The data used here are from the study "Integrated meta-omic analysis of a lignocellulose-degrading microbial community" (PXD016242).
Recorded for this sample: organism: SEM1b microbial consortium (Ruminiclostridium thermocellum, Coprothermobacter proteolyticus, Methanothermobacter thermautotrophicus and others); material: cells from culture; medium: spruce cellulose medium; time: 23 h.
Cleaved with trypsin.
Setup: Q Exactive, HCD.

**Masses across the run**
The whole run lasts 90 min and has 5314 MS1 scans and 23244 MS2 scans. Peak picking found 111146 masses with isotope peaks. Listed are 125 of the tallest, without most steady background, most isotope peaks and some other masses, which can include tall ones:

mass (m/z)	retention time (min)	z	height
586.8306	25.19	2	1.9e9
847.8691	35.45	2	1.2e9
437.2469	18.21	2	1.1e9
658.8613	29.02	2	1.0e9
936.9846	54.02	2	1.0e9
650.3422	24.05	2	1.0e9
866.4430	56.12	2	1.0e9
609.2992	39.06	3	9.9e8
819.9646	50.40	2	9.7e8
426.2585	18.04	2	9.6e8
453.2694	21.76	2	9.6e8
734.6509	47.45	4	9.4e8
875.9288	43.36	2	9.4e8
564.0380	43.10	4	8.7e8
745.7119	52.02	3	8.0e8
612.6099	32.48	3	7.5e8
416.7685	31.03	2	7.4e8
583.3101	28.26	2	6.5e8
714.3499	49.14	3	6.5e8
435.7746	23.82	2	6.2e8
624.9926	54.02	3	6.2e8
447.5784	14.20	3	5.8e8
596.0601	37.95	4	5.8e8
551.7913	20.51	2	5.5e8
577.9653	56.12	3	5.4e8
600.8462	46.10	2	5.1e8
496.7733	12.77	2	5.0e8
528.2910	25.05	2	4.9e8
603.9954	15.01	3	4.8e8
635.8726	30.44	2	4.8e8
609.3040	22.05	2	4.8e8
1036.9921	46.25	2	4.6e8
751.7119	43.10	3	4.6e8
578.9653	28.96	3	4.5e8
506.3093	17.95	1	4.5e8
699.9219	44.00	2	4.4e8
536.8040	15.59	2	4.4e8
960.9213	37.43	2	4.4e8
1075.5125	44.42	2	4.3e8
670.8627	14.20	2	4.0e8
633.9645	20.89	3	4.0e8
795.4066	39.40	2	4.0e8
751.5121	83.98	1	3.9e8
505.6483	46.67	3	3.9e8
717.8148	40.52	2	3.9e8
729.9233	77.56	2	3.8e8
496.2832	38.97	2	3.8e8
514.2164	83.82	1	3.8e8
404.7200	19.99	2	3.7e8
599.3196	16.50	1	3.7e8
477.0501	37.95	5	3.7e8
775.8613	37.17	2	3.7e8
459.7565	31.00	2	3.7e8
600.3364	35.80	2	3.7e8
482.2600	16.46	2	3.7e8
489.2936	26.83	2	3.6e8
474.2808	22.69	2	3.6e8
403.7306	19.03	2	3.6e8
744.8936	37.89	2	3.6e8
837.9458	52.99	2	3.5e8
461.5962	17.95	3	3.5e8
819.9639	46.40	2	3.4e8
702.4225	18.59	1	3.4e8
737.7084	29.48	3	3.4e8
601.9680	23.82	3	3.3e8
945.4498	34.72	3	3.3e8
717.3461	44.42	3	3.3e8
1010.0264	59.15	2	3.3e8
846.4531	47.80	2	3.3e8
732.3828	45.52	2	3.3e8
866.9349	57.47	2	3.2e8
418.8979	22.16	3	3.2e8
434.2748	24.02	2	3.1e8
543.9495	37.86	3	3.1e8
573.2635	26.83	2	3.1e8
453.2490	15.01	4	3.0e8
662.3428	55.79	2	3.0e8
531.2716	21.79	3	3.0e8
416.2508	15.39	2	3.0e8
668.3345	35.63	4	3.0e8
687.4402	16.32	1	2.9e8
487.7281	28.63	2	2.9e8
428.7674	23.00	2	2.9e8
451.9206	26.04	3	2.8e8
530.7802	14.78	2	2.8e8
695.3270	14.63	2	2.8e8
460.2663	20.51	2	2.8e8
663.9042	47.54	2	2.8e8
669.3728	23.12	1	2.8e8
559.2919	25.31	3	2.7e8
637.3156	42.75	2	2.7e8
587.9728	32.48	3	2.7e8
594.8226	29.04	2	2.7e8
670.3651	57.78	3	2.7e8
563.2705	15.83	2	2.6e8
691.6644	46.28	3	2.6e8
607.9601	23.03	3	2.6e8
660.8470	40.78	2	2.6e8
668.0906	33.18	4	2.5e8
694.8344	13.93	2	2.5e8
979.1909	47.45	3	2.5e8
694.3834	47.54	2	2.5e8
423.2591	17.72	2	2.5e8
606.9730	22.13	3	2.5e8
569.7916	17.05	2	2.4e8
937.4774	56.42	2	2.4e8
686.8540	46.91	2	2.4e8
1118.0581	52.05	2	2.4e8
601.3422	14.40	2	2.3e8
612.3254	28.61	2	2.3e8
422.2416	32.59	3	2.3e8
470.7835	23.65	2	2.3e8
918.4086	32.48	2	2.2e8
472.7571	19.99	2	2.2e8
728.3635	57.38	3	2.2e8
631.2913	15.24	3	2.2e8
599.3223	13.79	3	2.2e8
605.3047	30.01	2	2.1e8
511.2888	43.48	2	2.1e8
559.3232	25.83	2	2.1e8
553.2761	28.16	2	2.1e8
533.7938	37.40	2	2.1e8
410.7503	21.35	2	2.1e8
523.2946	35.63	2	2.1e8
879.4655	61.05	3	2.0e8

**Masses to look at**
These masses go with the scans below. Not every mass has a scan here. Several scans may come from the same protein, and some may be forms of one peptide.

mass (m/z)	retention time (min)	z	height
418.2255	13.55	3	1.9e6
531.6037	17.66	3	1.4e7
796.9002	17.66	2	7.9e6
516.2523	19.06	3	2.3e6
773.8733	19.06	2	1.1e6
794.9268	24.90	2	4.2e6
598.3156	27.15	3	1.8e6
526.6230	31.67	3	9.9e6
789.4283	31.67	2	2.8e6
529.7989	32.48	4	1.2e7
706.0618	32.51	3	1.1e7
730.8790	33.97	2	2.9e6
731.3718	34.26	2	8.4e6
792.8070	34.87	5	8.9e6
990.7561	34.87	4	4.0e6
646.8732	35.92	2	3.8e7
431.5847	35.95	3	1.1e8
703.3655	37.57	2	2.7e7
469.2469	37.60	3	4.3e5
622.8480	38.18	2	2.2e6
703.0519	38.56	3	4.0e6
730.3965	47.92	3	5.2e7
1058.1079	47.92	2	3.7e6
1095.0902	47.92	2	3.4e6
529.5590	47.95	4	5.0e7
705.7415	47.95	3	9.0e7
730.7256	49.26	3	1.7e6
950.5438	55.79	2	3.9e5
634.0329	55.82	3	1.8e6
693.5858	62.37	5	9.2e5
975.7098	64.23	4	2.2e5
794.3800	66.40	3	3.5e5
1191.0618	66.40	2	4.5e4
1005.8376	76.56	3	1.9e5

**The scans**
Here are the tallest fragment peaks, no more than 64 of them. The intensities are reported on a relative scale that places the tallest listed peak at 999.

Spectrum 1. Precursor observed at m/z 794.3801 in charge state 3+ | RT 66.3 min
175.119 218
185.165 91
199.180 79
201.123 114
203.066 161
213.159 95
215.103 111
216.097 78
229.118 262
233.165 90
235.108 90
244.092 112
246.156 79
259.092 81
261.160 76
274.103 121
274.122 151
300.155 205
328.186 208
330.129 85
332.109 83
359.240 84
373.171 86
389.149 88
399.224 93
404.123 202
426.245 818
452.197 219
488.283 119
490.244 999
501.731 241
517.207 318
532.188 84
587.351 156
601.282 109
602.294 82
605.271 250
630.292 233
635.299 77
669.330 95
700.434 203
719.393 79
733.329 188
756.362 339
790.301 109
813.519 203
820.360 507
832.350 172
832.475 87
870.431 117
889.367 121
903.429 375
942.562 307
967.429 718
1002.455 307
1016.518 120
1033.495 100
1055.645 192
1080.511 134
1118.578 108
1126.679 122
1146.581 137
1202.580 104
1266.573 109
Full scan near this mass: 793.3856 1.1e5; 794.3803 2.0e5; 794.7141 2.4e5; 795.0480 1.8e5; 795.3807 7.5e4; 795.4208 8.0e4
What each peak is:
175.119  y(1)+
246.156  y(2)+
274.103  internal SDA
274.122  b(2)+
300.155  internal LDA
328.186  internal VLD
373.171  internal SDAV
389.149  b(3)+
399.224  internal DAVL
404.123  internal C[+57.0215]DQ
426.245  y(4)-CH4SO+
490.244  y(4)+
517.207  b(4)+
602.294  a(5)+
605.271  y(5)+
630.292  b(5)+
669.330  y(6)-CH4SO+
733.329  y(6)+
756.362  y(7)-CH4SO+
820.360  y(7)+
832.350  b(7)+
903.429  y(8)-CH4SO+
967.429  y(8)+
1002.455  b(9)+
1016.518  y(9)-CH4SO+
1080.511  y(9)+
1202.580  y(11)-CH4SO+
1266.573  y(11)+
Interpretation: IC[+57.0215]DQISDAVLDAIFSQDPM[+15.9949]AR
Confidence: secure, 99%
From: S-adenosylmethionine synthase (metK, A3DHM4, Acetivibrio thermocellus)

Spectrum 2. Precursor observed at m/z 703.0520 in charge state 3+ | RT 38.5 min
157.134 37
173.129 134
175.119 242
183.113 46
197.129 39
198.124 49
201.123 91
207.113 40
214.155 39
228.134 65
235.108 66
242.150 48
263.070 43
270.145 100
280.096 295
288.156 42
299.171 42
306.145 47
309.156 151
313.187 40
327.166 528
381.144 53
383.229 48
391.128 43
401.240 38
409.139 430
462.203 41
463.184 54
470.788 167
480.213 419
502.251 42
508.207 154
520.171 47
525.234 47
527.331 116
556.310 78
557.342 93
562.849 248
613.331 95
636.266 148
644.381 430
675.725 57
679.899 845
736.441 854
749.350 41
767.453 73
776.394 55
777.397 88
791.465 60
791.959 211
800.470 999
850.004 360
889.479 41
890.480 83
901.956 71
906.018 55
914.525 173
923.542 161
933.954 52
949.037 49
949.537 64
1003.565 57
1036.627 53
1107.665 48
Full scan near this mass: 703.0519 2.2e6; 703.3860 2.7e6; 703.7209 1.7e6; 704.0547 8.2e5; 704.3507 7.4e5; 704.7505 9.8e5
What each peak is: -
Interpretation: unassigned

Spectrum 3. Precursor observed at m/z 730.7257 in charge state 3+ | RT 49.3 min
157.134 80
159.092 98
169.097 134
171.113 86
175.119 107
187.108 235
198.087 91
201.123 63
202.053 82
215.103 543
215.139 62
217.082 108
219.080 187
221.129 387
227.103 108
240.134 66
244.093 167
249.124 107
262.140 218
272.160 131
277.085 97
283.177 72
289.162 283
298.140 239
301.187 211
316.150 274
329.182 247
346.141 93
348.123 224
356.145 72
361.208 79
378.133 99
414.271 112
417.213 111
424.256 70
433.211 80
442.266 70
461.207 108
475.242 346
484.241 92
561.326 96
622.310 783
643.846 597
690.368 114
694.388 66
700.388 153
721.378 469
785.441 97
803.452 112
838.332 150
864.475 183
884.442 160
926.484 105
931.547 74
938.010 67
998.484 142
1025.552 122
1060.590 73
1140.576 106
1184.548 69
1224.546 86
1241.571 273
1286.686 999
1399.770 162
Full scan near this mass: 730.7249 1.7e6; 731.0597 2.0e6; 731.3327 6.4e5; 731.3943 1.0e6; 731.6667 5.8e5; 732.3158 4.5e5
What each peak is:
187.108  a(2)+
215.103  b(2)+
262.140  y(2)+
272.160  y(5)-H2O++
298.140  b(3)-H2O+
316.150  b(3)+
329.182  internal GTGI
356.145  internal PEE
361.208  y(3)+
484.241  internal PEEK
561.326  y(5)+
643.846  y(11)++
690.368  y(6)+
700.388  y(12)++
785.441  y(14)++
803.452  y(7)+
864.475  y(16)++
931.547  y(8)+
938.010  y(17)++
1060.590  y(9)+
1286.686  y(11)+
1399.770  y(12)+
Interpretation: VDTFGTGIIPEEKIESLVN[+0.9840]K
Confidence: secure, 99%
From: S-adenosylmethionine synthase (metK, A3DHM4, Acetivibrio thermocellus)

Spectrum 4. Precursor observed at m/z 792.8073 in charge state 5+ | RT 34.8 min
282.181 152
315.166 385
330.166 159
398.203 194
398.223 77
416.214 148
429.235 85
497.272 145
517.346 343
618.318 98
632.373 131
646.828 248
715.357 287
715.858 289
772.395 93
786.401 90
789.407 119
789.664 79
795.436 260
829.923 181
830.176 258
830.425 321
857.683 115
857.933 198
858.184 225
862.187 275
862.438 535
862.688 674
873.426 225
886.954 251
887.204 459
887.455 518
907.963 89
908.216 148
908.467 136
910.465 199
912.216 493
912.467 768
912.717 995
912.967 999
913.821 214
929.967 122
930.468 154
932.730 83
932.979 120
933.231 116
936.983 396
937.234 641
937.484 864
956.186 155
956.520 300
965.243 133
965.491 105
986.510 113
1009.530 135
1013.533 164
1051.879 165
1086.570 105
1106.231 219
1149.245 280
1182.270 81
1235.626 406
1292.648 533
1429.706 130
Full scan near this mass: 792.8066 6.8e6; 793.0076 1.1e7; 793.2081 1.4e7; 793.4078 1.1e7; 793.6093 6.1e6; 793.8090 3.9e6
What each peak is:
315.166  b(3)+
330.166  internal TVE
398.203  b(4)-H2O+
398.223  y(6)++
416.214  b(4)+
429.235  internal VTVE
497.272  b(5)-H2O+
517.346  y(4)+
618.318  y(10)++
632.373  y(5)+
646.828  y(11)++
715.357  y(12)++
715.858  y(12)++ M+1
789.407  precursor-NH3^5
795.436  y(6)+
873.426  y(15)++
910.465  y(7)+
929.967  y(16)++
930.468  y(16)++ M+1
956.186  y(25)+++
956.520  y(25)+++ M+1
986.510  y(17)++
1009.530  y(8)+
1013.533  y(27)+++
1051.879  y(28)+++
1086.570  y(19)++
1106.231  y(29)+++
1149.245  y(30)+++
1182.270  y(31)+++
1235.626  y(10)+
1292.648  y(11)+
1429.706  y(12)+
Interpretation: SQVTVEYDGDKPVRVDTVLISTQHGPEVDYDTIKR
Confidence: secure, 99%
From: S-adenosylmethionine synthase (metK, A3DHM4, Acetivibrio thermocellus)

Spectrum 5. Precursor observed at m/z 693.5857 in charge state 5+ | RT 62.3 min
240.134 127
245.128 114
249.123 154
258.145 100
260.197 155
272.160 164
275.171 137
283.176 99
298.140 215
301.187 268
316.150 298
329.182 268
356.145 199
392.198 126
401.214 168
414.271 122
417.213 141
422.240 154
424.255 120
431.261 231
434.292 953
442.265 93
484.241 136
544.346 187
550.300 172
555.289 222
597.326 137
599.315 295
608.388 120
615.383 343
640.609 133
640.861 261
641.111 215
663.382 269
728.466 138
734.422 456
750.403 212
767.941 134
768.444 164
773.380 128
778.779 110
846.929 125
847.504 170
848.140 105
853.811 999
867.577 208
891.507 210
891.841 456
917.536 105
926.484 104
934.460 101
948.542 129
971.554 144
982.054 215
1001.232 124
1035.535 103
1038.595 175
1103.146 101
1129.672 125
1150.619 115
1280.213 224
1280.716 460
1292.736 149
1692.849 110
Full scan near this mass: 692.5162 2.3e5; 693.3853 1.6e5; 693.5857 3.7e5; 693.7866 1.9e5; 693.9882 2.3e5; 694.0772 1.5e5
What each peak is:
260.197  y(2)+
272.160  internal TGI
298.140  b(3)-H2O+
316.150  b(3)+
329.182  internal GTGI
356.145  internal PEE
434.292  y(8)++
484.241  internal PEEK
597.326  internal PEEKI
767.941  y(13)++
768.444  y(13)++ M+1
773.380  b(8)-H2O+
853.811  y(22)+++
867.577  y(8)+
891.507  y(23)+++
891.841  y(23)+++ M+1
917.536  y(16)++
982.054  y(17)++
1038.595  y(18)++
1129.672  y(10)+
1280.213  y(22)++
1280.716  y(22)++ M+1
1292.736  y(11)+
Interpretation: VDTFGTGIIPEEKIESLVNKYFDLRPAGIIK via the M+1 peak
Confidence: probable, 90%
From: S-adenosylmethionine synthase (metK, A3DHM4, Acetivibrio thermocellus)

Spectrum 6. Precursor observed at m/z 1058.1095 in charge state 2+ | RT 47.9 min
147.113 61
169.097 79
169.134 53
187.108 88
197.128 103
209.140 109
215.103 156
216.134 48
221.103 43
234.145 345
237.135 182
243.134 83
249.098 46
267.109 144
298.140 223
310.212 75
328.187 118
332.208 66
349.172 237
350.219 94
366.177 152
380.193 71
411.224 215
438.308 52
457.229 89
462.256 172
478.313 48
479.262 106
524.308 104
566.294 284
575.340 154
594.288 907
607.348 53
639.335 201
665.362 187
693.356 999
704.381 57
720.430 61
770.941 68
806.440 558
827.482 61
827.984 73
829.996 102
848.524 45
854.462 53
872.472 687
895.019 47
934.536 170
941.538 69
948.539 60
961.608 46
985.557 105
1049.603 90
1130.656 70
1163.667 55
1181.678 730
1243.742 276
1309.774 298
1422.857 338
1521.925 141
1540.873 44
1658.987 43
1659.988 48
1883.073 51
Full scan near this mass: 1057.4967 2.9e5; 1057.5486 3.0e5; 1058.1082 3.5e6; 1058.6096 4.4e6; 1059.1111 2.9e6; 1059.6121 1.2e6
What each peak is:
147.113  y(1)+
169.097  internal PA
169.134  internal PV-CO
187.108  a(2)+
197.128  internal PV
209.140  internal HV-CO
215.103  b(2)+
216.134  y(2)-H2O+
234.145  y(2)+
237.135  internal HV
243.134  internal IE
249.098  internal EH-H2O
267.109  internal EH
298.140  internal PAE
310.212  internal PVI
328.187  b(3)+
349.172  y(3)+
350.219  internal HVI
366.177  internal EHV
380.193  internal IEH
411.224  internal IPAE
438.308  internal VIKP
457.229  b(4)+
462.256  y(4)+
478.313  internal HVIK
479.262  internal VIEH
524.308  internal PAELL
566.294  a(5)+
575.340  y(5)+
594.288  b(5)+
607.348  internal PVIPAE
639.335  internal PAELLD
665.362  a(6)+
693.356  b(6)+
704.381  y(6)+
770.941  b(14)++
806.440  b(7)+
827.482  b(15)++
827.984  b(15)++ M+1
829.996  y(15)++
854.462  y(8)-H2O+
872.472  y(8)+
934.536  b(8)+
941.538  b(17)++
985.557  y(9)+
1049.603  precursor-NH3++
1130.656  b(10)+
1163.667  y(11)-H2O+
1181.678  y(11)+
1243.742  b(11)+
1309.774  y(12)+
1422.857  y(13)+
1521.925  y(14)+
1540.873  b(14)+
1658.987  y(15)+
1659.988  y(15)+ M+1
Interpretation: DVIEHVIKPVIPAELLDSK
Confidence: secure, 99%
From: S-adenosylmethionine synthase (metK, A3DHM4, Acetivibrio thermocellus)

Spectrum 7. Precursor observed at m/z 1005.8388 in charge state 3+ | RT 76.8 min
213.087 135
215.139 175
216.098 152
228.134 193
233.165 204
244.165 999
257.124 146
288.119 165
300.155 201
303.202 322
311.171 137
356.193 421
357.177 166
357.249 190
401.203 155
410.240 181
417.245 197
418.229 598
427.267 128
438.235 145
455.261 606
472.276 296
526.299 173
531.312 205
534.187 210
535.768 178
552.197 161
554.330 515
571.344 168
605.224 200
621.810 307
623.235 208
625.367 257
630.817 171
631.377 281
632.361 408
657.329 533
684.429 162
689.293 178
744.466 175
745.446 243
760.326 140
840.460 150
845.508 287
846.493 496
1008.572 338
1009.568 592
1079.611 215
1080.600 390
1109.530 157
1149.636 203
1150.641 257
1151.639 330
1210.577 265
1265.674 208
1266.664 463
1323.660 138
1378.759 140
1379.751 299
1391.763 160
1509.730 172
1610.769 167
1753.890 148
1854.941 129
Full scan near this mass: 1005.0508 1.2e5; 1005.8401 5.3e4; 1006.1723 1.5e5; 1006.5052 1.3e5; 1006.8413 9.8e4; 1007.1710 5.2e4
What each peak is:
244.165  y(2)+
288.119  internal TGE
300.155  internal GEI
357.249  y(3)+
401.203  internal ETAV
472.276  y(4)+
534.187  b(5)-H2O+
552.197  b(5)+
571.344  y(5)+
605.224  b(6)-H2O+
623.235  b(6)+
1109.530  y(9)+
1210.577  y(10)+
1323.660  y(11)+
1509.730  y(13)+
1610.769  y(14)+
Interpretation: VAC[+47.9847]ETAVTTGLVLVTGEITTNC[+57.0215]YVDIPK
Confidence: outside chance, 35%
From: S-adenosylmethionine synthase (metK, A3DHM4, Acetivibrio thermocellus), if the peptide is right

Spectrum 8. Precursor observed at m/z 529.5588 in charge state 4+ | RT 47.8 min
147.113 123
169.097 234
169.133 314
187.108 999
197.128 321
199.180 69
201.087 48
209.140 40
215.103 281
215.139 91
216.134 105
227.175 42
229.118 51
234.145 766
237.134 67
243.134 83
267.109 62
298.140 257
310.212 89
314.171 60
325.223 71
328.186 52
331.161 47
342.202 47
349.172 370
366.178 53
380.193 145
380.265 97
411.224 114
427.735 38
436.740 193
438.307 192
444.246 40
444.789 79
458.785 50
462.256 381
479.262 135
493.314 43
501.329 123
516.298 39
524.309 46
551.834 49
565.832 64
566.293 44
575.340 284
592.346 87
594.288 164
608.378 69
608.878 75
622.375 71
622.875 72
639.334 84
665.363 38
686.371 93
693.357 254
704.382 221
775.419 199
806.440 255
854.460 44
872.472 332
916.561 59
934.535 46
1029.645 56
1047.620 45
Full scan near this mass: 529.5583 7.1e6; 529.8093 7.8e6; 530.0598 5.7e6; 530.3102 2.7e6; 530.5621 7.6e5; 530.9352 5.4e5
Same neutral mass as scan 6, in a different charge state and at about the same time. The peaks in common include scan 6's b(8)+, y(1)+, y(2)+, y(3)+, y(4)+, y(5)+, y(6)+ and y(8)+.
What each peak is:
147.113  y(1)+
169.097  internal PA
169.133  internal PV-CO
187.108  a(2)+
197.128  internal PV
199.180  internal LL-CO
201.087  internal AE
209.140  internal HV-CO
215.103  b(2)+
215.139  internal IE-CO
216.134  y(2)-H2O+
227.175  internal LL
229.118  internal LD
234.145  y(2)+
237.134  internal HV
243.134  internal IE
267.109  internal EH
298.140  internal PAE
310.212  internal PVI
314.171  internal AEL
325.223  internal KPV
328.186  b(3)+
331.161  y(3)-H2O+
342.202  internal VIE
349.172  y(3)+
366.178  internal EHV
380.193  internal IEH
411.224  internal IPAE
427.735  y(8)-H2O++
436.740  y(8)++
438.307  internal VIKP
444.246  y(4)-H2O+
462.256  y(4)+
479.262  internal VIEH
516.298  b(9)++
524.309  internal PAELL
565.832  b(10)++
566.293  a(5)+
575.340  y(5)+
594.288  b(5)+
622.375  b(11)++
622.875  b(11)++ M+1
639.334  internal PAELLD
665.363  a(6)+
686.371  y(6)-H2O+
693.357  b(6)+
704.382  y(6)+
775.419  y(7)+
806.440  b(7)+
854.460  y(8)-H2O+
872.472  y(8)+
934.535  b(8)+
Interpretation: DVIEHVIKPVIPAELLDSK
Confidence: secure, 99%
From: S-adenosylmethionine synthase (metK, A3DHM4, Acetivibrio thermocellus)

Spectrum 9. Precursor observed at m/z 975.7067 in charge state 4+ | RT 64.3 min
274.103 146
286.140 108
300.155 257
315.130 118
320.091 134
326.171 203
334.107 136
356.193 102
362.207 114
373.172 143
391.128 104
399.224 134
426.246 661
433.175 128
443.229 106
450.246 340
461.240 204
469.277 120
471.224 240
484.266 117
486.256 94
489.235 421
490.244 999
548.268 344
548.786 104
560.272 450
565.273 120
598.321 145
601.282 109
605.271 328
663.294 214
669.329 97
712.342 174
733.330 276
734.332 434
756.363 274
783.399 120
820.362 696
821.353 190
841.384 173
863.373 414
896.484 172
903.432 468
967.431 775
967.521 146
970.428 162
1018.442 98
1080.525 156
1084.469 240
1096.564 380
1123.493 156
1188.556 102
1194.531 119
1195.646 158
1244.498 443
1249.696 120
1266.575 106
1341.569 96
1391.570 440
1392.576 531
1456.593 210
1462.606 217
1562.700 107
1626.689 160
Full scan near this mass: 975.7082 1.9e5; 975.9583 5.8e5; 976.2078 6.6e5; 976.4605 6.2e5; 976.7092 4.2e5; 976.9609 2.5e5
What each peak is:
274.103  internal SDA
286.140  internal DAV
300.155  internal LDA
362.207  b(3)+
373.172  internal SDAV
399.224  internal DAVL
426.246  y(4)-CH4SO+
490.244  y(4)+
560.272  b(5)-H2O+
605.271  y(5)+
669.329  y(6)-CH4SO+
733.330  y(6)+
756.363  y(7)-CH4SO+
820.362  y(7)+
903.432  y(8)-CH4SO+
967.431  y(8)+
1018.442  b(18)++
1188.556  b(11)+
1266.575  y(11)+
Interpretation: LFTSESVTEGHPDKIC[+47.9847]DQISDAVLDAIFSQDPM[+15.9949]AR
Confidence: outside chance, 30%
From: S-adenosylmethionine synthase (metK, A3DHM4, Acetivibrio thermocellus), if the peptide is right

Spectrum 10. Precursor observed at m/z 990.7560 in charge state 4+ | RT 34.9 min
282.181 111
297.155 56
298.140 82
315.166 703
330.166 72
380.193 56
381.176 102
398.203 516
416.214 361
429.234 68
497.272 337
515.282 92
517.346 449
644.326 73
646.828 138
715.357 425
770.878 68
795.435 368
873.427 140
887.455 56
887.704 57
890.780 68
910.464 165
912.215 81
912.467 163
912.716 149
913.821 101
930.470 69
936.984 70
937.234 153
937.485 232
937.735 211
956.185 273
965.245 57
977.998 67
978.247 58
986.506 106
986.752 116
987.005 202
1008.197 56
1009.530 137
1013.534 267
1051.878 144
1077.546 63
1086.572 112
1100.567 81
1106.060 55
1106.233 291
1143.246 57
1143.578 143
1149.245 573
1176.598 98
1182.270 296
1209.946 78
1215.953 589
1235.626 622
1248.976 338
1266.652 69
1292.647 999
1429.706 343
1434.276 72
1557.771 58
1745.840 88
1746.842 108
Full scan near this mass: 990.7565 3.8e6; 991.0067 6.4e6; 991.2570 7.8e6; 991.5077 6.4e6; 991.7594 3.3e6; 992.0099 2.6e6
Same neutral mass as scan 4, in a different charge state and at about the same time. Shared peaks include scan 4's y(17)++, y(19)++, y(25)+++, y(27)+++, y(28)+++, y(29)+++, y(30)+++ and y(31)+++.
What each peak is:
297.155  b(3)-H2O+
298.140  b(3)-NH3+
315.166  b(3)+
330.166  internal TVE
380.193  y(9)+++
398.203  b(4)-H2O+
416.214  b(4)+
429.234  internal VTVE
497.272  b(5)-H2O+
515.282  b(5)+
517.346  y(4)+
644.326  b(6)+
646.828  y(11)++
715.357  y(12)++
770.878  y(13)-NH3++
795.435  y(6)+
873.427  y(15)++
910.464  y(7)+
912.215  y(32)++++
912.467  y(32)++++ M+1
912.716  y(32)++++ M+2
936.984  y(33)++++
937.234  y(33)++++ M+1
937.485  y(33)++++ M+2
937.735  y(33)++++ M+3
956.185  y(25)+++
977.998  y(17)-NH3++
986.506  y(17)++
987.005  y(17)++ M+1
1009.530  y(8)+
1013.534  y(27)+++
1051.878  y(28)+++
1086.572  y(19)++
1106.233  y(29)+++
1149.245  y(30)+++
1182.270  y(31)+++
1215.953  y(32)+++
1235.626  y(10)+
1248.976  y(33)+++
1292.647  y(11)+
1429.706  y(12)+
1557.771  y(13)+
1745.840  y(15)+
1746.842  y(15)+ M+1
Interpretation: SQVTVEYDGDKPVRVDTVLISTQHGPEVDYDTIKR
Confidence: secure, 99%
From: S-adenosylmethionine synthase (metK, A3DHM4, Acetivibrio thermocellus)

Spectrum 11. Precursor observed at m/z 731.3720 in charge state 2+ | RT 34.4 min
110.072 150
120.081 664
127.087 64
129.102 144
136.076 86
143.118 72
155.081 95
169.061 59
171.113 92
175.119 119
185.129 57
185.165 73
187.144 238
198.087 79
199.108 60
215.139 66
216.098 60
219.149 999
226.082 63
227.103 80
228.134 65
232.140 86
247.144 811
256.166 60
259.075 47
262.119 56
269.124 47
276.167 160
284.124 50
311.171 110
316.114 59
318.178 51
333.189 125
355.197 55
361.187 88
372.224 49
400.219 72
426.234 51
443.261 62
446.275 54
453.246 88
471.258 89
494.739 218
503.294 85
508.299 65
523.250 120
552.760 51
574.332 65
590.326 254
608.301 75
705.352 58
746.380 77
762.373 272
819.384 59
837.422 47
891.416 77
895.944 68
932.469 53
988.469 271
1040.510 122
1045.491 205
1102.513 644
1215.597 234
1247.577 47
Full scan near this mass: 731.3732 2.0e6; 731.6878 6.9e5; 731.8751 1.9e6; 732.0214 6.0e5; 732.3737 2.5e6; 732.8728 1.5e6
What each peak is:
120.081  immonium F
127.087  internal GP-CO
143.118  internal IG-CO
155.081  internal GP
171.113  internal IG
175.119  y(1)+
187.144  internal LT-CO
199.108  internal PQ[+0.9840]-CO
215.139  internal LT
219.149  a(2)+
227.103  internal PQ[+0.9840]
228.134  internal IGG
232.140  y(2)+
247.144  b(2)+
284.124  internal GPQ[+0.9840]
333.189  y(3)+
446.275  y(4)+
494.739  y(10)++
503.294  y(5)+
523.250  y(11)++
590.326  y(6)+
608.301  y(13)++
705.352  y(7)+
762.373  y(8)+
891.416  y(9)+
988.469  y(10)+
1045.491  y(11)+
1102.513  y(12)+
1215.597  y(13)+
Interpretation: FVIGGPQ[+0.9840]GDSGLTGR
Confidence: secure, 99%
From: S-adenosylmethionine synthase (metK, A3DHM4, Acetivibrio thermocellus)

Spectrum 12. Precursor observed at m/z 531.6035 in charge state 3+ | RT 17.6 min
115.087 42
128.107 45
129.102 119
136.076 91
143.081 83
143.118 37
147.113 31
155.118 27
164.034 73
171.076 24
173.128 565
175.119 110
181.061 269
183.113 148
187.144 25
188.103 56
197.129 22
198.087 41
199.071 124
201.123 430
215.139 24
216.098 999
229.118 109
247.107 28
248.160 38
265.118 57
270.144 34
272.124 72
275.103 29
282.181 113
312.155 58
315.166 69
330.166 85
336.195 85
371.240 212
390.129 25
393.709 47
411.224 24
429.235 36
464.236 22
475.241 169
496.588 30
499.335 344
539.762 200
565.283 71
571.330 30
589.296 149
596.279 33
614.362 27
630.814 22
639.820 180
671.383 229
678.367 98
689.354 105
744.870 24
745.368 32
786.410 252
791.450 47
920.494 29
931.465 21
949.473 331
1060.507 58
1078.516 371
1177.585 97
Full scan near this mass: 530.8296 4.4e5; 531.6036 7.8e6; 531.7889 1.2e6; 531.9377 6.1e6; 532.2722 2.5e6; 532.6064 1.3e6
What each peak is:
136.076  immonium Y
173.128  internal VT-CO
175.119  y(1)+
183.113  internal VT-H2O
188.103  a(2)+
197.129  internal PV
198.087  b(2)-H2O+
199.071  b(2)-NH3+
201.123  internal VT
216.098  b(2)+
229.118  internal VE
312.155  internal TVE-H2O
315.166  b(3)+
330.166  internal TVE
336.195  y(6)++
371.240  y(3)+
393.709  y(7)++
429.235  internal VTVE
475.241  y(8)++
499.335  y(4)+
539.762  y(9)++
589.296  y(10)++
614.362  y(5)+
630.814  y(11)-H2O++
639.820  y(11)++
671.383  y(6)+
689.354  y(12)++
744.870  y(13)-NH3++
745.368  y(13)-NH3++ M+1
786.410  y(7)+
931.465  y(8)-H2O+
949.473  y(8)+
1060.507  y(9)-H2O+
1078.516  y(9)+
1177.585  y(10)+
Interpretation: SQVTVEYDGDKPVR
Confidence: secure, 99%
From: S-adenosylmethionine synthase (metK, A3DHM4, Acetivibrio thermocellus)

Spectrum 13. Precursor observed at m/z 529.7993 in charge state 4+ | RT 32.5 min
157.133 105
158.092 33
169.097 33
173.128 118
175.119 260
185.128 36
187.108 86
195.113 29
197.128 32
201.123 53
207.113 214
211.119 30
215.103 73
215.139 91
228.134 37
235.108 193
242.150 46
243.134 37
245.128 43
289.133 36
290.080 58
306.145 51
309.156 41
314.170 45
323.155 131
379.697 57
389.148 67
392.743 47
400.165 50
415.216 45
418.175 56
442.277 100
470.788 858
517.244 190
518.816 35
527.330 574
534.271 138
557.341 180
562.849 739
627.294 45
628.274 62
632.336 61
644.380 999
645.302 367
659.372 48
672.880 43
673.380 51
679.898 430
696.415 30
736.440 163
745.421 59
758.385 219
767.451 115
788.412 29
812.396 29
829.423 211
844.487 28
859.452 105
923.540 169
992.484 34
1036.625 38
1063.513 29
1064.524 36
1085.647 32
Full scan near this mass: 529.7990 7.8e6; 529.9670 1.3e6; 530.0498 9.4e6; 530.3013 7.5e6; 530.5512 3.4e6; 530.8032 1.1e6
What each peak is:
157.133  internal LA-CO
158.092  y(1)-NH3+
169.097  internal VS-H2O
175.119  y(1)+
185.128  internal LA
187.108  internal VS
197.128  internal PV
207.113  internal AY-CO
228.134  internal VQ
235.108  internal AY
242.150  internal QL
289.133  b(2)+
290.080  internal C[+57.0215]E
306.145  internal AYA
323.155  b(5)++
379.697  b(6)++
389.148  internal C[+57.0215]EV
392.743  y(7)++
400.165  b(3)-H2O+
415.216  b(7)++
418.175  b(3)+
442.277  y(8)++
470.788  y(9)++
517.244  b(4)+
518.816  y(10)-NH3++
527.330  y(10)++
557.341  y(5)+
562.849  y(11)++
627.294  b(5)-H2O+
628.274  b(5)-NH3+
644.380  y(12)++
645.302  b(5)+
679.898  y(13)++
696.415  y(6)-NH3+
736.440  y(14)++
758.385  b(6)+
767.451  y(7)-NH3+
812.396  b(7)-NH3+
829.423  b(7)+
923.540  y(9)-NH3+
992.484  b(8)+
1036.625  y(10)-NH3+
Interpretation: KC[+57.0215]EVQLAYAIGVARPVSVR
Confidence: secure, 99%
From: S-adenosylmethionine synthase (metK, A3DHM4, Acetivibrio thermocellus)

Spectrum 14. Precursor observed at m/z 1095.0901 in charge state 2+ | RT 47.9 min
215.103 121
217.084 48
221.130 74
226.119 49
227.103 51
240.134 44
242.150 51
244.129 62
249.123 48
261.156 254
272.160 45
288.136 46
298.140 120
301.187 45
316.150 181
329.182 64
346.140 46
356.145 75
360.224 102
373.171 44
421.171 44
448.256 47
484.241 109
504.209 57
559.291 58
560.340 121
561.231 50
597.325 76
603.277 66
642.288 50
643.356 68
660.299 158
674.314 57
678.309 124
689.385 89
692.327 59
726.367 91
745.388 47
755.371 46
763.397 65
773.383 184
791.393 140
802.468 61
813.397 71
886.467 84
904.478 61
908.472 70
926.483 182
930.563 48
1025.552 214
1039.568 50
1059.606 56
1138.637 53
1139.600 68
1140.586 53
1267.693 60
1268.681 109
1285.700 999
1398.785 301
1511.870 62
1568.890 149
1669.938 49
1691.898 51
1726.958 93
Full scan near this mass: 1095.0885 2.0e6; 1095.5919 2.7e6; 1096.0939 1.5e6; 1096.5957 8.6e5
Relative to scan 3, this peptide measures about 0.99 Da lighter. The peaks in common include scan 3's b(2)+ and b(3)+. Shifted by that mass: that scan's y(2)+ to 261.156, y(3)+ to 360.224, y(5)+ to 560.340, y(6)+ to 689.385, y(7)+ to 802.468.
What each peak is:
215.103  b(2)+
217.084  internal DT
221.130  internal TF-CO
227.103  internal PE
244.129  y(2)-NH3+
249.123  internal TF
261.156  y(2)+
272.160  internal TGI
298.140  b(3)-H2O+
316.150  b(3)+
329.182  internal GTGI
356.145  internal PEE
360.224  y(3)+
421.171  internal DTFG
484.241  internal PEEK
560.340  y(5)+
597.325  internal PEEKI
603.277  b(6)-H2O+
643.356  y(11)++
660.299  b(7)-H2O+
678.309  b(7)+
689.385  y(6)+
726.367  internal PEEKIE
763.397  a(8)+
773.383  b(8)-H2O+
791.393  b(8)+
802.468  y(7)+
886.467  b(9)-H2O+
904.478  b(9)+
930.563  y(8)+
1059.606  y(9)+
1267.693  y(11)-H2O+
1268.681  y(11)-NH3+
1285.700  y(11)+
1398.785  y(12)+
1511.870  y(13)+
1568.890  y(14)+
1669.938  y(15)+
1726.958  y(16)+
Interpretation: VDTFGTGIIPEEKIESLVNK
Confidence: secure, 99%
From: S-adenosylmethionine synthase (metK, A3DHM4, Acetivibrio thermocellus)

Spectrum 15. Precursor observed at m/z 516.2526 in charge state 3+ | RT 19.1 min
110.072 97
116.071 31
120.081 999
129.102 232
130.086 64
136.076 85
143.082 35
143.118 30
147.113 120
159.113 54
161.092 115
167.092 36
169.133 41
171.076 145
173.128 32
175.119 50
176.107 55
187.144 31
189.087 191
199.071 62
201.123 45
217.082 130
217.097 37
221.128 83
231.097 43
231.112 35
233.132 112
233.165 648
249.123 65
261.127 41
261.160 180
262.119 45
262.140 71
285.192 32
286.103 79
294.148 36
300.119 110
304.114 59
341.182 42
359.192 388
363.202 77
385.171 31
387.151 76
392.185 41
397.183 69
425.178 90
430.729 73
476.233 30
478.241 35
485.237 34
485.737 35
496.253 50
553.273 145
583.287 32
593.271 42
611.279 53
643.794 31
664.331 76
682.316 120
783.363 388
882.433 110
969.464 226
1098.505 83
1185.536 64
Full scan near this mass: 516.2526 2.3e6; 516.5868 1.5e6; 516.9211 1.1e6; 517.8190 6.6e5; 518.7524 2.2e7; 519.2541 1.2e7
What each peak is:
110.072  immonium H
120.081  immonium F
129.102  y(1)-H2O+
130.086  y(1)-NH3+
147.113  y(1)+
161.092  internal TS-CO
171.076  internal TS-H2O
173.128  internal VT-CO
189.087  internal TS
199.071  internal SE-H2O
201.123  internal VT
217.082  internal SE
221.128  internal FT-CO
231.097  internal TE
231.112  internal FT-H2O
233.165  a(2)+
249.123  internal FT
261.160  b(2)+
262.140  y(2)+
286.103  internal SES-H2O
304.114  internal SES
341.182  y(3)-H2O+
359.192  y(3)+
392.185  y(7)++
425.178  internal TEGH
476.233  y(9)-H2O++
478.241  y(4)-H2O+
485.237  y(9)++
485.737  y(9)++ M+1
496.253  y(4)+
553.273  y(5)+
593.271  y(11)++
643.794  y(12)++
682.316  y(6)+
783.363  y(7)+
882.433  y(8)+
969.464  y(9)+
1098.505  y(10)+
1185.536  y(11)+
Interpretation: LFTSESVTEGHPDK
Confidence: secure, 99%
From: S-adenosylmethionine synthase (metK, A3DHM4, Acetivibrio thermocellus)

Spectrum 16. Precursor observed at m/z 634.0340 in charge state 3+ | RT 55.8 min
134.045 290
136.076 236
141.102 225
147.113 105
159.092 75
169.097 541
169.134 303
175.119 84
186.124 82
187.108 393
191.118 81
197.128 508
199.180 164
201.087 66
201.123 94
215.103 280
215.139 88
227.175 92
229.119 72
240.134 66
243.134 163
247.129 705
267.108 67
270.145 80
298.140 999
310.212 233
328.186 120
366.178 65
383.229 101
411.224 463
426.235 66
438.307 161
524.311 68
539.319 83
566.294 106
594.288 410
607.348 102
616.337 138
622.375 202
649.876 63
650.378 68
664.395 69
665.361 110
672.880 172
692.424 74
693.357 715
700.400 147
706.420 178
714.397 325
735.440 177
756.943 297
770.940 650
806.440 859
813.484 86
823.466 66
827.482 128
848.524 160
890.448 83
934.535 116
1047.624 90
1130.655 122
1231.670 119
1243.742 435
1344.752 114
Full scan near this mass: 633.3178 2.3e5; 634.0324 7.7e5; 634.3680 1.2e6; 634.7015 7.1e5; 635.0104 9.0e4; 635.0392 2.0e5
Relative to scan 6, the neutral mass is about 215.12 Da lighter. Recurring here: that scan's b(5)+, b(6)+, b(7)+, b(8)+, b(10)+, b(11)+, b(14)++ and b(15)++. Shifted by that mass: scan 6's y(3)+ to 134.045 (y(1)+ here), y(4)+ to 247.129 (y(2)+ here).
What each peak is:
134.045  y(1)+
141.102  internal PA-CO
169.097  internal PA
169.134  internal PV-CO
187.108  a(2)+
197.128  internal PV
199.180  internal LL-CO
201.087  internal AE
215.103  b(2)+
215.139  internal IE-CO
227.175  internal LL
229.119  y(2)-H2O+
243.134  internal IE
247.129  y(2)+
267.108  internal EH
298.140  internal PAE
310.212  internal PVI
328.186  b(3)+
366.178  internal EHV
411.224  internal IPAE
438.307  internal VIKP
524.311  internal PAELL
539.319  y(10)-NH3++
566.294  a(5)+
594.288  b(5)+
607.348  internal PVIPAE
622.375  b(11)++
665.361  a(6)+
693.357  b(6)+
706.420  b(13)++
770.940  b(14)++
806.440  b(7)+
827.482  b(15)++
934.535  b(8)+
1130.655  b(10)+
1243.742  b(11)+
Interpretation: DVIEHVIKPVIPAELLD
Confidence: secure, 99%
From: S-adenosylmethionine synthase (metK, A3DHM4, Acetivibrio thermocellus)

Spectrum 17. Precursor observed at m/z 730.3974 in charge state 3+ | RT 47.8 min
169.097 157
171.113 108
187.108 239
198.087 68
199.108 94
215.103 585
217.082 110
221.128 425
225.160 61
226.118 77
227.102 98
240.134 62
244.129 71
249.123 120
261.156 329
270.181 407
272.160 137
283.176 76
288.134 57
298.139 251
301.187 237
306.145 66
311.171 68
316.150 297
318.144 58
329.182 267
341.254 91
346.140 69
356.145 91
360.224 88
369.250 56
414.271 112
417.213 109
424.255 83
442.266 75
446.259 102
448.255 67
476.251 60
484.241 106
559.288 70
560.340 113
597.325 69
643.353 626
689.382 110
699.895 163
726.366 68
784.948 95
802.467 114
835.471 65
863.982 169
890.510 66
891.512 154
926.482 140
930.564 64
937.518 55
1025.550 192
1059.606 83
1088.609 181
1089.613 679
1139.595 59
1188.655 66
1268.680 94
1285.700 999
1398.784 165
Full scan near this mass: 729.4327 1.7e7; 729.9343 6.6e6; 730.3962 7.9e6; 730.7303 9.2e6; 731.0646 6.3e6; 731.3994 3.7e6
The same neutral mass as scan 14, at another charge and at about the same time. Recurring here: scan 14's y(5)+, y(6)+, y(7)+, y(8)+, y(9)+, y(11)+, y(11)++ and y(12)+.
What each peak is:
171.113  internal GI
187.108  a(2)+
199.108  internal PE-CO
215.103  b(2)+
217.082  internal DT
221.128  internal TF-CO
227.102  internal PE
244.129  y(2)-NH3+
249.123  internal TF
261.156  y(2)+
272.160  y(5)-NH3++
288.134  internal TFG-H2O
298.139  b(3)-H2O+
306.145  internal TFG
316.150  b(3)+
329.182  internal GTGI
356.145  internal PEE
360.224  y(3)+
484.241  internal PEEK
560.340  y(5)+
597.325  internal PEEKI
643.353  y(11)++
689.382  y(6)+
699.895  y(12)++
726.366  internal PEEKIE
784.948  y(14)++
802.467  y(7)+
835.471  y(15)++
863.982  y(16)++
930.564  y(8)+
937.518  y(17)++
1059.606  y(9)+
1188.655  y(10)+
1268.680  y(11)-NH3+
1285.700  y(11)+
1398.784  y(12)+
Interpretation: VDTFGTGIIPEEKIESLVNK
Confidence: secure, 99%
From: S-adenosylmethionine synthase (metK, A3DHM4, Acetivibrio thermocellus)

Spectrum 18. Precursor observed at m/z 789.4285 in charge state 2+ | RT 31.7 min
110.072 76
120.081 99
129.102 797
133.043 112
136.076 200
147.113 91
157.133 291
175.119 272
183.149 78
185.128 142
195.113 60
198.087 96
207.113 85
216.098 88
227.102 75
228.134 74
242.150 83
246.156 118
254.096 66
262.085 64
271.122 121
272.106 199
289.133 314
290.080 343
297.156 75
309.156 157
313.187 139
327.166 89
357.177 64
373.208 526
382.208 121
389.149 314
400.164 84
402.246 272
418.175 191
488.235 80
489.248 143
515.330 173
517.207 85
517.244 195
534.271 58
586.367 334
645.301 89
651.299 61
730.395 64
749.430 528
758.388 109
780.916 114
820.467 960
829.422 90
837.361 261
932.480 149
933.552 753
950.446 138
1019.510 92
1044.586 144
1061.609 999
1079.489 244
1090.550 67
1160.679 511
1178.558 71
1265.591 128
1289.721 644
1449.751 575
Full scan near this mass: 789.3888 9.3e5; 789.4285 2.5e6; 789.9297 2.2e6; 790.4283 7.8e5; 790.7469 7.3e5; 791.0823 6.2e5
Relative to scan 13, this peptide measures about 538.33 Da lighter. Recurring here: scan 13's b(2)+, b(3)+, b(4)+, b(5)+, b(6)+, b(7)+ and y(1)+.
What each peak is:
133.043  immonium C(cam)
136.076  immonium Y
157.133  internal LA-CO
175.119  y(1)+
185.128  internal LA
228.134  internal VQ
242.150  internal QL
246.156  y(2)+
262.085  internal C[+57.0215]E-CO
271.122  b(2)-H2O+
272.106  b(2)-NH3+
289.133  b(2)+
290.080  internal C[+57.0215]E
313.187  internal QLA
357.177  internal EVQ
389.149  internal C[+57.0215]EV
400.164  b(3)-H2O+
402.246  y(4)+
418.175  b(3)+
488.235  b(8)-NH3++
489.248  a(4)+
515.330  y(5)+
517.207  internal C[+57.0215]EVQ
517.244  b(4)+
586.367  y(6)+
645.301  b(5)+
730.395  a(6)+
749.430  y(7)+
758.388  b(6)+
780.916  precursor-NH3++
820.467  y(8)+
829.422  b(7)+
933.552  y(9)+
1044.586  y(10)-NH3+
1061.609  y(10)+
1160.679  y(11)+
1289.721  y(12)+
1449.751  y(13)+
Interpretation: KC[+57.0215]EVQLAYAIGVAR
Confidence: secure, 99%
From: S-adenosylmethionine synthase (metK, A3DHM4, Acetivibrio thermocellus)

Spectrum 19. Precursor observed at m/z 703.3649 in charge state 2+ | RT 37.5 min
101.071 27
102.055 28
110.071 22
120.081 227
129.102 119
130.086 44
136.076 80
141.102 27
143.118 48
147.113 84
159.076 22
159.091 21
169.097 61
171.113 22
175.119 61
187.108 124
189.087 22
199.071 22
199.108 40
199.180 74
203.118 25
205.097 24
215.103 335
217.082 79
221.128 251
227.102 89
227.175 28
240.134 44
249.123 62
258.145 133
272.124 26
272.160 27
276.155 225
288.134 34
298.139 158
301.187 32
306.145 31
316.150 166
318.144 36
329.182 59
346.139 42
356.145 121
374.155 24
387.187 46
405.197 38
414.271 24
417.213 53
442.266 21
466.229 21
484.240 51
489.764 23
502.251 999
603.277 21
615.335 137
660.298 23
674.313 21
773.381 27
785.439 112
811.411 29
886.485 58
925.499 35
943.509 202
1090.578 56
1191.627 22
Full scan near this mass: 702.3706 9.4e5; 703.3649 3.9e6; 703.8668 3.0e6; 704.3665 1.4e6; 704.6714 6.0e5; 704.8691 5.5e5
Against scan 14, the neutral mass is about 783.45 Da lighter. The peaks in common include that scan's b(2)+ and b(3)+. Moved by the same mass: that scan's y(8)+ to 147.113 (y(1)+ here), y(9)+ to 276.155 (y(2)+ here), y(11)+ to 502.251 (y(4)+ here), y(12)+ to 615.335 (y(5)+ here), y(14)+ to 785.439 (y(7)+ here).
What each peak is:
102.055  immonium E
120.081  immonium F
129.102  y(1)-H2O+
130.086  y(1)-NH3+
143.118  internal GI-CO
147.113  y(1)+
159.076  internal GT
171.113  internal GI
187.108  a(2)+
189.087  internal DT-CO
199.071  internal DT-H2O
199.108  internal PE-CO
199.180  internal II-CO
205.097  internal FG
215.103  b(2)+
217.082  internal DT
221.128  internal TF-CO
227.102  internal PE
227.175  internal II
249.123  internal TF
258.145  y(2)-H2O+
272.160  internal TGI
276.155  y(2)+
288.134  internal TFG-H2O
298.139  b(3)-H2O+
306.145  internal TFG
316.150  b(3)+
329.182  internal GTGI
356.145  internal PEE
387.187  y(3)-H2O+
405.197  y(3)+
484.240  y(4)-H2O+
502.251  y(4)+
603.277  b(6)-H2O+
615.335  y(5)+
660.298  b(7)-H2O+
773.381  b(8)-H2O+
785.439  y(7)+
886.485  y(8)+
925.499  y(9)-H2O+
943.509  y(9)+
1090.578  y(10)+
1191.627  y(11)+
Interpretation: VDTFGTGIIPEEK
Confidence: secure, 99%
From: S-adenosylmethionine synthase (metK, A3DHM4, Acetivibrio thermocellus)

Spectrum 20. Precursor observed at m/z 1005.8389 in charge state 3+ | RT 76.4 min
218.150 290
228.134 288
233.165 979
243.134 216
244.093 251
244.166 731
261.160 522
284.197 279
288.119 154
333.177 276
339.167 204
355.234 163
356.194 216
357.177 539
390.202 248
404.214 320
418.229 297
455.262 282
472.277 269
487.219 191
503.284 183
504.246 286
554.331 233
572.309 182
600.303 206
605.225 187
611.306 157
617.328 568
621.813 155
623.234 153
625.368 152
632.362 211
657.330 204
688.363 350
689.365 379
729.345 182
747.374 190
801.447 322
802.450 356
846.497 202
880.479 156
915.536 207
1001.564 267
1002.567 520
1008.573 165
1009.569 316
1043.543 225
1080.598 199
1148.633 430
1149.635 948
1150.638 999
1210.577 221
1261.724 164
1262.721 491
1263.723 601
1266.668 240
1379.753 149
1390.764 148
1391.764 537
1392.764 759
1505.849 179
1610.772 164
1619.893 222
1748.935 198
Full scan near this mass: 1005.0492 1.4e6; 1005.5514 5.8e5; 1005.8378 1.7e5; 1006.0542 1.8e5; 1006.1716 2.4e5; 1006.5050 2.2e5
What each peak is:
244.166  y(2)+
472.277  y(4)+
605.225  b(6)-H2O+
623.234  b(6)+
1210.577  y(10)+
1610.772  y(14)+
Interpretation: VAC[+47.9847]ETAVTTGLVLVTGEITTNC[+57.0215]YVDIPK
Confidence: outside chance, 35%
From: S-adenosylmethionine synthase (metK, A3DHM4, Acetivibrio thermocellus), if the peptide is right

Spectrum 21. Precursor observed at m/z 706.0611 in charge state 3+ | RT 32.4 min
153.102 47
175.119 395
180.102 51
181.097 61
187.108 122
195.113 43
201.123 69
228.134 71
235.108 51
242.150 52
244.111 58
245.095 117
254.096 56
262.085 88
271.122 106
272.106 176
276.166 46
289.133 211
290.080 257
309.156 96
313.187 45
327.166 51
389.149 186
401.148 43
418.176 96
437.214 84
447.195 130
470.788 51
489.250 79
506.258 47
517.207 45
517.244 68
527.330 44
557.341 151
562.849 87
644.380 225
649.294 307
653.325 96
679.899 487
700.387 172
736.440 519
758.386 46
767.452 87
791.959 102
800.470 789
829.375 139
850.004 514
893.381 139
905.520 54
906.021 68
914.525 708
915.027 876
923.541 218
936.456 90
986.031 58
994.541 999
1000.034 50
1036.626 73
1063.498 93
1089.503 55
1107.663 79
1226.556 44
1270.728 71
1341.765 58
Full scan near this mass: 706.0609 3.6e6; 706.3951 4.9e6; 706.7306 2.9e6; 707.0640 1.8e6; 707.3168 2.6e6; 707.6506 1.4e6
Same neutral mass as scan 13, in a different charge state and at about the same time. Shared peaks include scan 13's y(1)+, y(5)+, y(9)++, y(10)++, y(11)++, y(12)++, y(13)++ and y(14)++.
What each peak is:
175.119  y(1)+
187.108  internal VS
228.134  internal VQ
235.108  internal AY
242.150  internal QL
262.085  internal C[+57.0215]E-CO
271.122  b(2)-H2O+
272.106  b(2)-NH3+
289.133  b(2)+
290.080  internal C[+57.0215]E
313.187  internal QLA
389.149  internal C[+57.0215]EV
401.148  b(3)-NH3+
418.176  b(3)+
470.788  y(9)++
489.250  a(4)+
517.207  internal C[+57.0215]EVQ
517.244  b(4)+
527.330  y(10)++
557.341  y(5)+
562.849  y(11)++
644.380  y(12)++
679.899  y(13)++
700.387  precursor-NH3+++
736.440  y(14)++
758.386  b(6)+
767.452  y(7)-NH3+
791.959  y(15)-NH3++
800.470  y(15)++
850.004  y(16)++
905.520  y(17)-H2O++
906.021  y(17)-NH3++
914.525  y(17)++
915.027  y(17)++ M+1
923.541  y(9)-NH3+
986.031  y(18)-NH3++
994.541  y(18)++
1036.626  y(10)-NH3+
1107.663  y(11)-NH3+
1270.728  y(12)-NH3+
1341.765  y(13)-NH3+
Interpretation: KC[+57.0215]EVQLAYAIGVARPVSVR
Confidence: secure, 99%
From: S-adenosylmethionine synthase (metK, A3DHM4, Acetivibrio thermocellus)

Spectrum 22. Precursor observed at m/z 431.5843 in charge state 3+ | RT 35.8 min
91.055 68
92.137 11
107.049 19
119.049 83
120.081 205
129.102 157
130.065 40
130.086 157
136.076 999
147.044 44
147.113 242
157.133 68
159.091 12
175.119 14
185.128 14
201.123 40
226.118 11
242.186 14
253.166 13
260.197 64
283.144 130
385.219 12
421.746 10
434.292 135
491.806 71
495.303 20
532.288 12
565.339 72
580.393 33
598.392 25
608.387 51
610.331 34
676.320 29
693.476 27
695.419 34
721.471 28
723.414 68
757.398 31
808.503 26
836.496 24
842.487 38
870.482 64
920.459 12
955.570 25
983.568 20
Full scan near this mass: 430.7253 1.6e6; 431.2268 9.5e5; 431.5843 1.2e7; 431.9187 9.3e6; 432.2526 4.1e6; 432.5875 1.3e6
What each peak is:
120.081  immonium F
129.102  y(1)-H2O+
130.086  y(1)-NH3+
136.076  immonium Y
147.113  y(1)+
226.118  internal PAG
242.186  y(2)-H2O+
260.197  y(2)+
283.144  a(2)+
385.219  internal DLR
434.292  y(8)++
491.806  y(9)++
532.288  internal FDLR
565.339  y(10)++
598.392  y(6)+
920.459  b(8)+
Interpretation: YFDLRPAGIIK
Confidence: secure, 99%
From: S-adenosylmethionine synthase (metK, A3DHM4, Acetivibrio thermocellus)

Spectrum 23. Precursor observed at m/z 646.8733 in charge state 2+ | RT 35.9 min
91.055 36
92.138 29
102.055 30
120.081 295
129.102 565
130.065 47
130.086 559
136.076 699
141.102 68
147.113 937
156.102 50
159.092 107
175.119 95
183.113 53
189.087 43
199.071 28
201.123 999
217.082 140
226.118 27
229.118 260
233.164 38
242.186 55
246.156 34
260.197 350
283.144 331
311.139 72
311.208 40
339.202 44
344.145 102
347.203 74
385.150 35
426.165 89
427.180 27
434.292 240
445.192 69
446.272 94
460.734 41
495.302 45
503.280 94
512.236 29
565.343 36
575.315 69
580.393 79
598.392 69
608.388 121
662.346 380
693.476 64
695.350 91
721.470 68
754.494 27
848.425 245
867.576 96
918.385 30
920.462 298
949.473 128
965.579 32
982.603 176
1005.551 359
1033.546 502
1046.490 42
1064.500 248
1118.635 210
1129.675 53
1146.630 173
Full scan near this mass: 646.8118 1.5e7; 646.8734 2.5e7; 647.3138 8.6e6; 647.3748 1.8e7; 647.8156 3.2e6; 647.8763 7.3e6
The same neutral mass as scan 22, in a different charge state and at about the same time. The peaks in common include scan 22's b(8)+, y(1)+, y(2)+, y(6)+, y(8)++ and y(10)++.
What each peak is:
120.081  immonium F
129.102  y(1)-H2O+
130.086  y(1)-NH3+
136.076  immonium Y
147.113  y(1)+
226.118  internal PAG
242.186  y(2)-H2O+
260.197  y(2)+
283.144  a(2)+
311.139  b(2)+
339.202  internal PAGI
426.165  b(3)+
434.292  y(8)++
460.734  b(8)++
565.343  y(10)++
598.392  y(6)+
695.350  b(5)+
754.494  y(7)+
867.576  y(8)+
920.462  b(8)+
965.579  y(9)-NH3+
982.603  y(9)+
1005.551  a(9)+
1033.546  b(9)+
1118.635  a(10)+
1129.675  y(10)+
1146.630  b(10)+
Interpretation: YFDLRPAGIIK
Confidence: secure, 99%
From: S-adenosylmethionine synthase (metK, A3DHM4, Acetivibrio thermocellus)
Further peaks fit a co-eluting peptide: DIDTWSEVTAR, 2+, precursor 646.81. Ions: y(1)+ 175.119, b(2)+ 229.118, y(2)+ 246.156, b(3)+ 344.145, y(3)+ 347.203, b(4)+ 445.192, y(4)+ 446.272, y(5)+ 575.315, y(6)+ 662.346, y(7)+ 848.425, y(8)+ 949.473, y(9)+ 1064.500

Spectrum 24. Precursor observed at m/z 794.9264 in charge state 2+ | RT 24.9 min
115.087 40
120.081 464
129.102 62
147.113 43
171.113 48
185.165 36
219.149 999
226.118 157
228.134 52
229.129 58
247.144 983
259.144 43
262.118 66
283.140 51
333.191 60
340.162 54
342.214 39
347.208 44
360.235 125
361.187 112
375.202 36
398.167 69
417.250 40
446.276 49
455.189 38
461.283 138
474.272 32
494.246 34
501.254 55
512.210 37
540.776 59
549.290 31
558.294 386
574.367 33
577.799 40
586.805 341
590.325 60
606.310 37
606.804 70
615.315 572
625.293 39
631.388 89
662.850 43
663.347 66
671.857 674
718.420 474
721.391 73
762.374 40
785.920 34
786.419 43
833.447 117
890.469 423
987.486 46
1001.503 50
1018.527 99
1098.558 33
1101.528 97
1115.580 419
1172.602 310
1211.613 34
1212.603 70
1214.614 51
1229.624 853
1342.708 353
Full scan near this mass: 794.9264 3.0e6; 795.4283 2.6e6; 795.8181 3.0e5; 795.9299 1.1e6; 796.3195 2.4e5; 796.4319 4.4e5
Compared with scan 11, the neutral mass is about 127.11 Da heavier. Recurring here: scan 11's b(2)+. Moved by the same mass, divided by the ion's charge: that scan's y(9)+ to 1018.527 (y(10)+ here), y(10)+ to 1115.580 (y(11)+ here), y(10)++ to 558.294 (y(11)++ here), y(11)+ to 1172.602 (y(12)+ here), y(11)++ to 586.805 (y(12)++ here).
What each peak is:
120.081  immonium F
129.102  y(1)-H2O+
147.113  y(1)+
171.113  internal IG
219.149  a(2)+
226.118  internal PQ
228.134  internal IGG
247.144  b(2)+
283.140  internal GPQ
340.162  internal GGPQ
342.214  b(3)-H2O+
398.167  internal PQGD
417.250  b(4)+
446.276  a(5)+
461.283  y(4)+
474.272  b(5)+
501.254  y(10)-NH3++
549.290  y(11)-H2O++
558.294  y(11)++
574.367  y(5)+
577.799  y(12)-H2O++
586.805  y(12)++
606.310  y(13)-H2O++
606.804  y(13)-NH3++
615.315  y(13)++
631.388  y(6)+
662.850  y(14)-H2O++
663.347  y(14)-NH3++
671.857  y(14)++
718.420  y(7)+
721.391  y(15)++
785.920  precursor-H2O++
786.419  precursor-NH3++
833.447  y(8)+
890.469  y(9)+
1001.503  y(10)-NH3+
1018.527  y(10)+
1098.558  y(11)-NH3+
1115.580  y(11)+
1172.602  y(12)+
1211.613  b(13)-H2O+
1229.624  b(13)+
1342.708  y(14)+
Interpretation: FVIGGPQGDSGLTGRK
Confidence: secure, 99%
From: S-adenosylmethionine synthase (metK, A3DHM4, Acetivibrio thermocellus)

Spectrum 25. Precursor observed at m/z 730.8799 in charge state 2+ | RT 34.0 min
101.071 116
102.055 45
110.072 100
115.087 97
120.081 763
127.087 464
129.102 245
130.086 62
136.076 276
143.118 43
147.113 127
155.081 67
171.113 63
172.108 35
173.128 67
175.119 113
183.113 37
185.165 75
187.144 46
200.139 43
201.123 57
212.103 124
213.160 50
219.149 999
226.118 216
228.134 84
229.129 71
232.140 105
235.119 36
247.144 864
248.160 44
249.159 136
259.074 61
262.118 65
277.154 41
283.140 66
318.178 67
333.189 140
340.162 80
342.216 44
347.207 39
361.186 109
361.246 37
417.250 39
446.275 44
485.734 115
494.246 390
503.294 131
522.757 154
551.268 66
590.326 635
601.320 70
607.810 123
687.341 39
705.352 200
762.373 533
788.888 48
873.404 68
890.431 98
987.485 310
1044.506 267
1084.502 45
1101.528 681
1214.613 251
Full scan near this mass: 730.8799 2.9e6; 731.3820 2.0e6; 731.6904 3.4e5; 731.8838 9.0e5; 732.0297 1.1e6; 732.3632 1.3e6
Compared with scan 11, the neutral mass is about 0.98 Da lighter. Shared peaks include scan 11's y(1)+, y(2)+, y(3)+, y(4)+, y(5)+, y(6)+, y(7)+ and y(8)+. Shifted by that mass, divided by the ion's charge: that scan's y(9)+ to 890.431, y(10)+ to 987.485, y(10)++ to 494.246, y(11)+ to 1044.506, y(11)++ to 522.757.
What each peak is:
101.071  immonium Q
120.081  immonium F
127.087  internal GP-CO
143.118  internal IG-CO
155.081  internal GP
171.113  internal IG
175.119  y(1)+
185.165  internal VI-CO
212.103  internal GGP
213.160  internal VI
219.149  a(2)+
226.118  internal PQ
228.134  internal IGG
232.140  y(2)+
247.144  b(2)+
283.140  internal GPQ
333.189  y(3)+
340.162  internal GGPQ
342.216  b(3)-H2O+
417.250  b(4)+
446.275  y(4)+
485.734  y(10)-NH3++
494.246  y(10)++
503.294  y(5)+
522.757  y(11)++
551.268  y(12)++
590.326  y(6)+
607.810  y(13)++
687.341  y(7)-H2O+
705.352  y(7)+
762.373  y(8)+
873.404  y(9)-NH3+
890.431  y(9)+
987.485  y(10)+
1044.506  y(11)+
1084.502  y(12)-NH3+
1101.528  y(12)+
1214.613  y(13)+
Interpretation: FVIGGPQGDSGLTGR
Confidence: secure, 99%
From: S-adenosylmethionine synthase (metK, A3DHM4, Acetivibrio thermocellus)

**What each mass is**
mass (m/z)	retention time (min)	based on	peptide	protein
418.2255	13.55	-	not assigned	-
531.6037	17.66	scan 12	SQVTVEYDGDKPVR	metK
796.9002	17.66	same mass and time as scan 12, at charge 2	SQVTVEYDGDKPVR	metK
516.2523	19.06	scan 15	LFTSESVTEGHPDK	metK
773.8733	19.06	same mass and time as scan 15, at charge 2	LFTSESVTEGHPDK	metK
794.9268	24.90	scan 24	FVIGGPQGDSGLTGRK	metK
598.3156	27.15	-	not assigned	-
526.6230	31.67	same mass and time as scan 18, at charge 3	KC[+57.0215]EVQLAYAIGVAR	metK
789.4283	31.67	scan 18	KC[+57.0215]EVQLAYAIGVAR	metK
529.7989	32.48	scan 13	KC[+57.0215]EVQLAYAIGVARPVSVR	metK
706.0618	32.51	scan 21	KC[+57.0215]EVQLAYAIGVARPVSVR	metK
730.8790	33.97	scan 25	FVIGGPQGDSGLTGR	metK
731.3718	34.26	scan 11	FVIGGPQ[+0.9840]GDSGLTGR	metK
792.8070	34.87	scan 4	SQVTVEYDGDKPVRVDTVLISTQHGPEVDYDTIKR	metK
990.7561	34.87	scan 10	SQVTVEYDGDKPVRVDTVLISTQHGPEVDYDTIKR	metK
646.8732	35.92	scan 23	YFDLRPAGIIK	metK
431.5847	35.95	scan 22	YFDLRPAGIIK	metK
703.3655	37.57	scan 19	VDTFGTGIIPEEK	metK
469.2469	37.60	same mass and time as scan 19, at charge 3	VDTFGTGIIPEEK	metK
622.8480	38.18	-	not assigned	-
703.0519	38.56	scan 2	not assigned	-
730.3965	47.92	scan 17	VDTFGTGIIPEEKIESLVNK	metK
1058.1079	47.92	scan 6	DVIEHVIKPVIPAELLDSK	metK
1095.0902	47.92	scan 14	VDTFGTGIIPEEKIESLVNK	metK
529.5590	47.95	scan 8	DVIEHVIKPVIPAELLDSK	metK
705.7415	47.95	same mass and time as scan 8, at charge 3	DVIEHVIKPVIPAELLDSK	metK
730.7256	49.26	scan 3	VDTFGTGIIPEEKIESLVN[+0.9840]K	metK
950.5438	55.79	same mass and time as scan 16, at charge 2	DVIEHVIKPVIPAELLD	metK
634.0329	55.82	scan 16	DVIEHVIKPVIPAELLD	metK
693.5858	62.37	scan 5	VDTFGTGIIPEEKIESLVNKYFDLRPAGIIK via the M+1 peak	metK
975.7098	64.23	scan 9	LFTSESVTEGHPDKIC[+47.9847]DQISDAVLDAIFSQDPM[+15.9949]AR (only a guess)	metK, if the peptide is right
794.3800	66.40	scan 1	IC[+57.0215]DQISDAVLDAIFSQDPM[+15.9949]AR	metK
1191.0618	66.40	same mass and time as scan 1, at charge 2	IC[+57.0215]DQISDAVLDAIFSQDPM[+15.9949]AR	metK
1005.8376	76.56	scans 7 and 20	VAC[+47.9847]ETAVTTGLVLVTGEITTNC[+57.0215]YVDIPK (only a guess)	metK, if the peptide is right

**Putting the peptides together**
- Scans 1, 3, 4, 5, 6, 8, 10, 11, 12, 13, 14, 15, 16, 17, 18, 19, 21, 22, 23, 24 and 25: 14 peptides of S-adenosylmethionine synthase (metK, A3DHM4, Acetivibrio thermocellus). These scans cover residues 5-39, 178-231, 242-257 and 305-354 of its 397 residues. Scans 7, 9 and 20 may belong here too.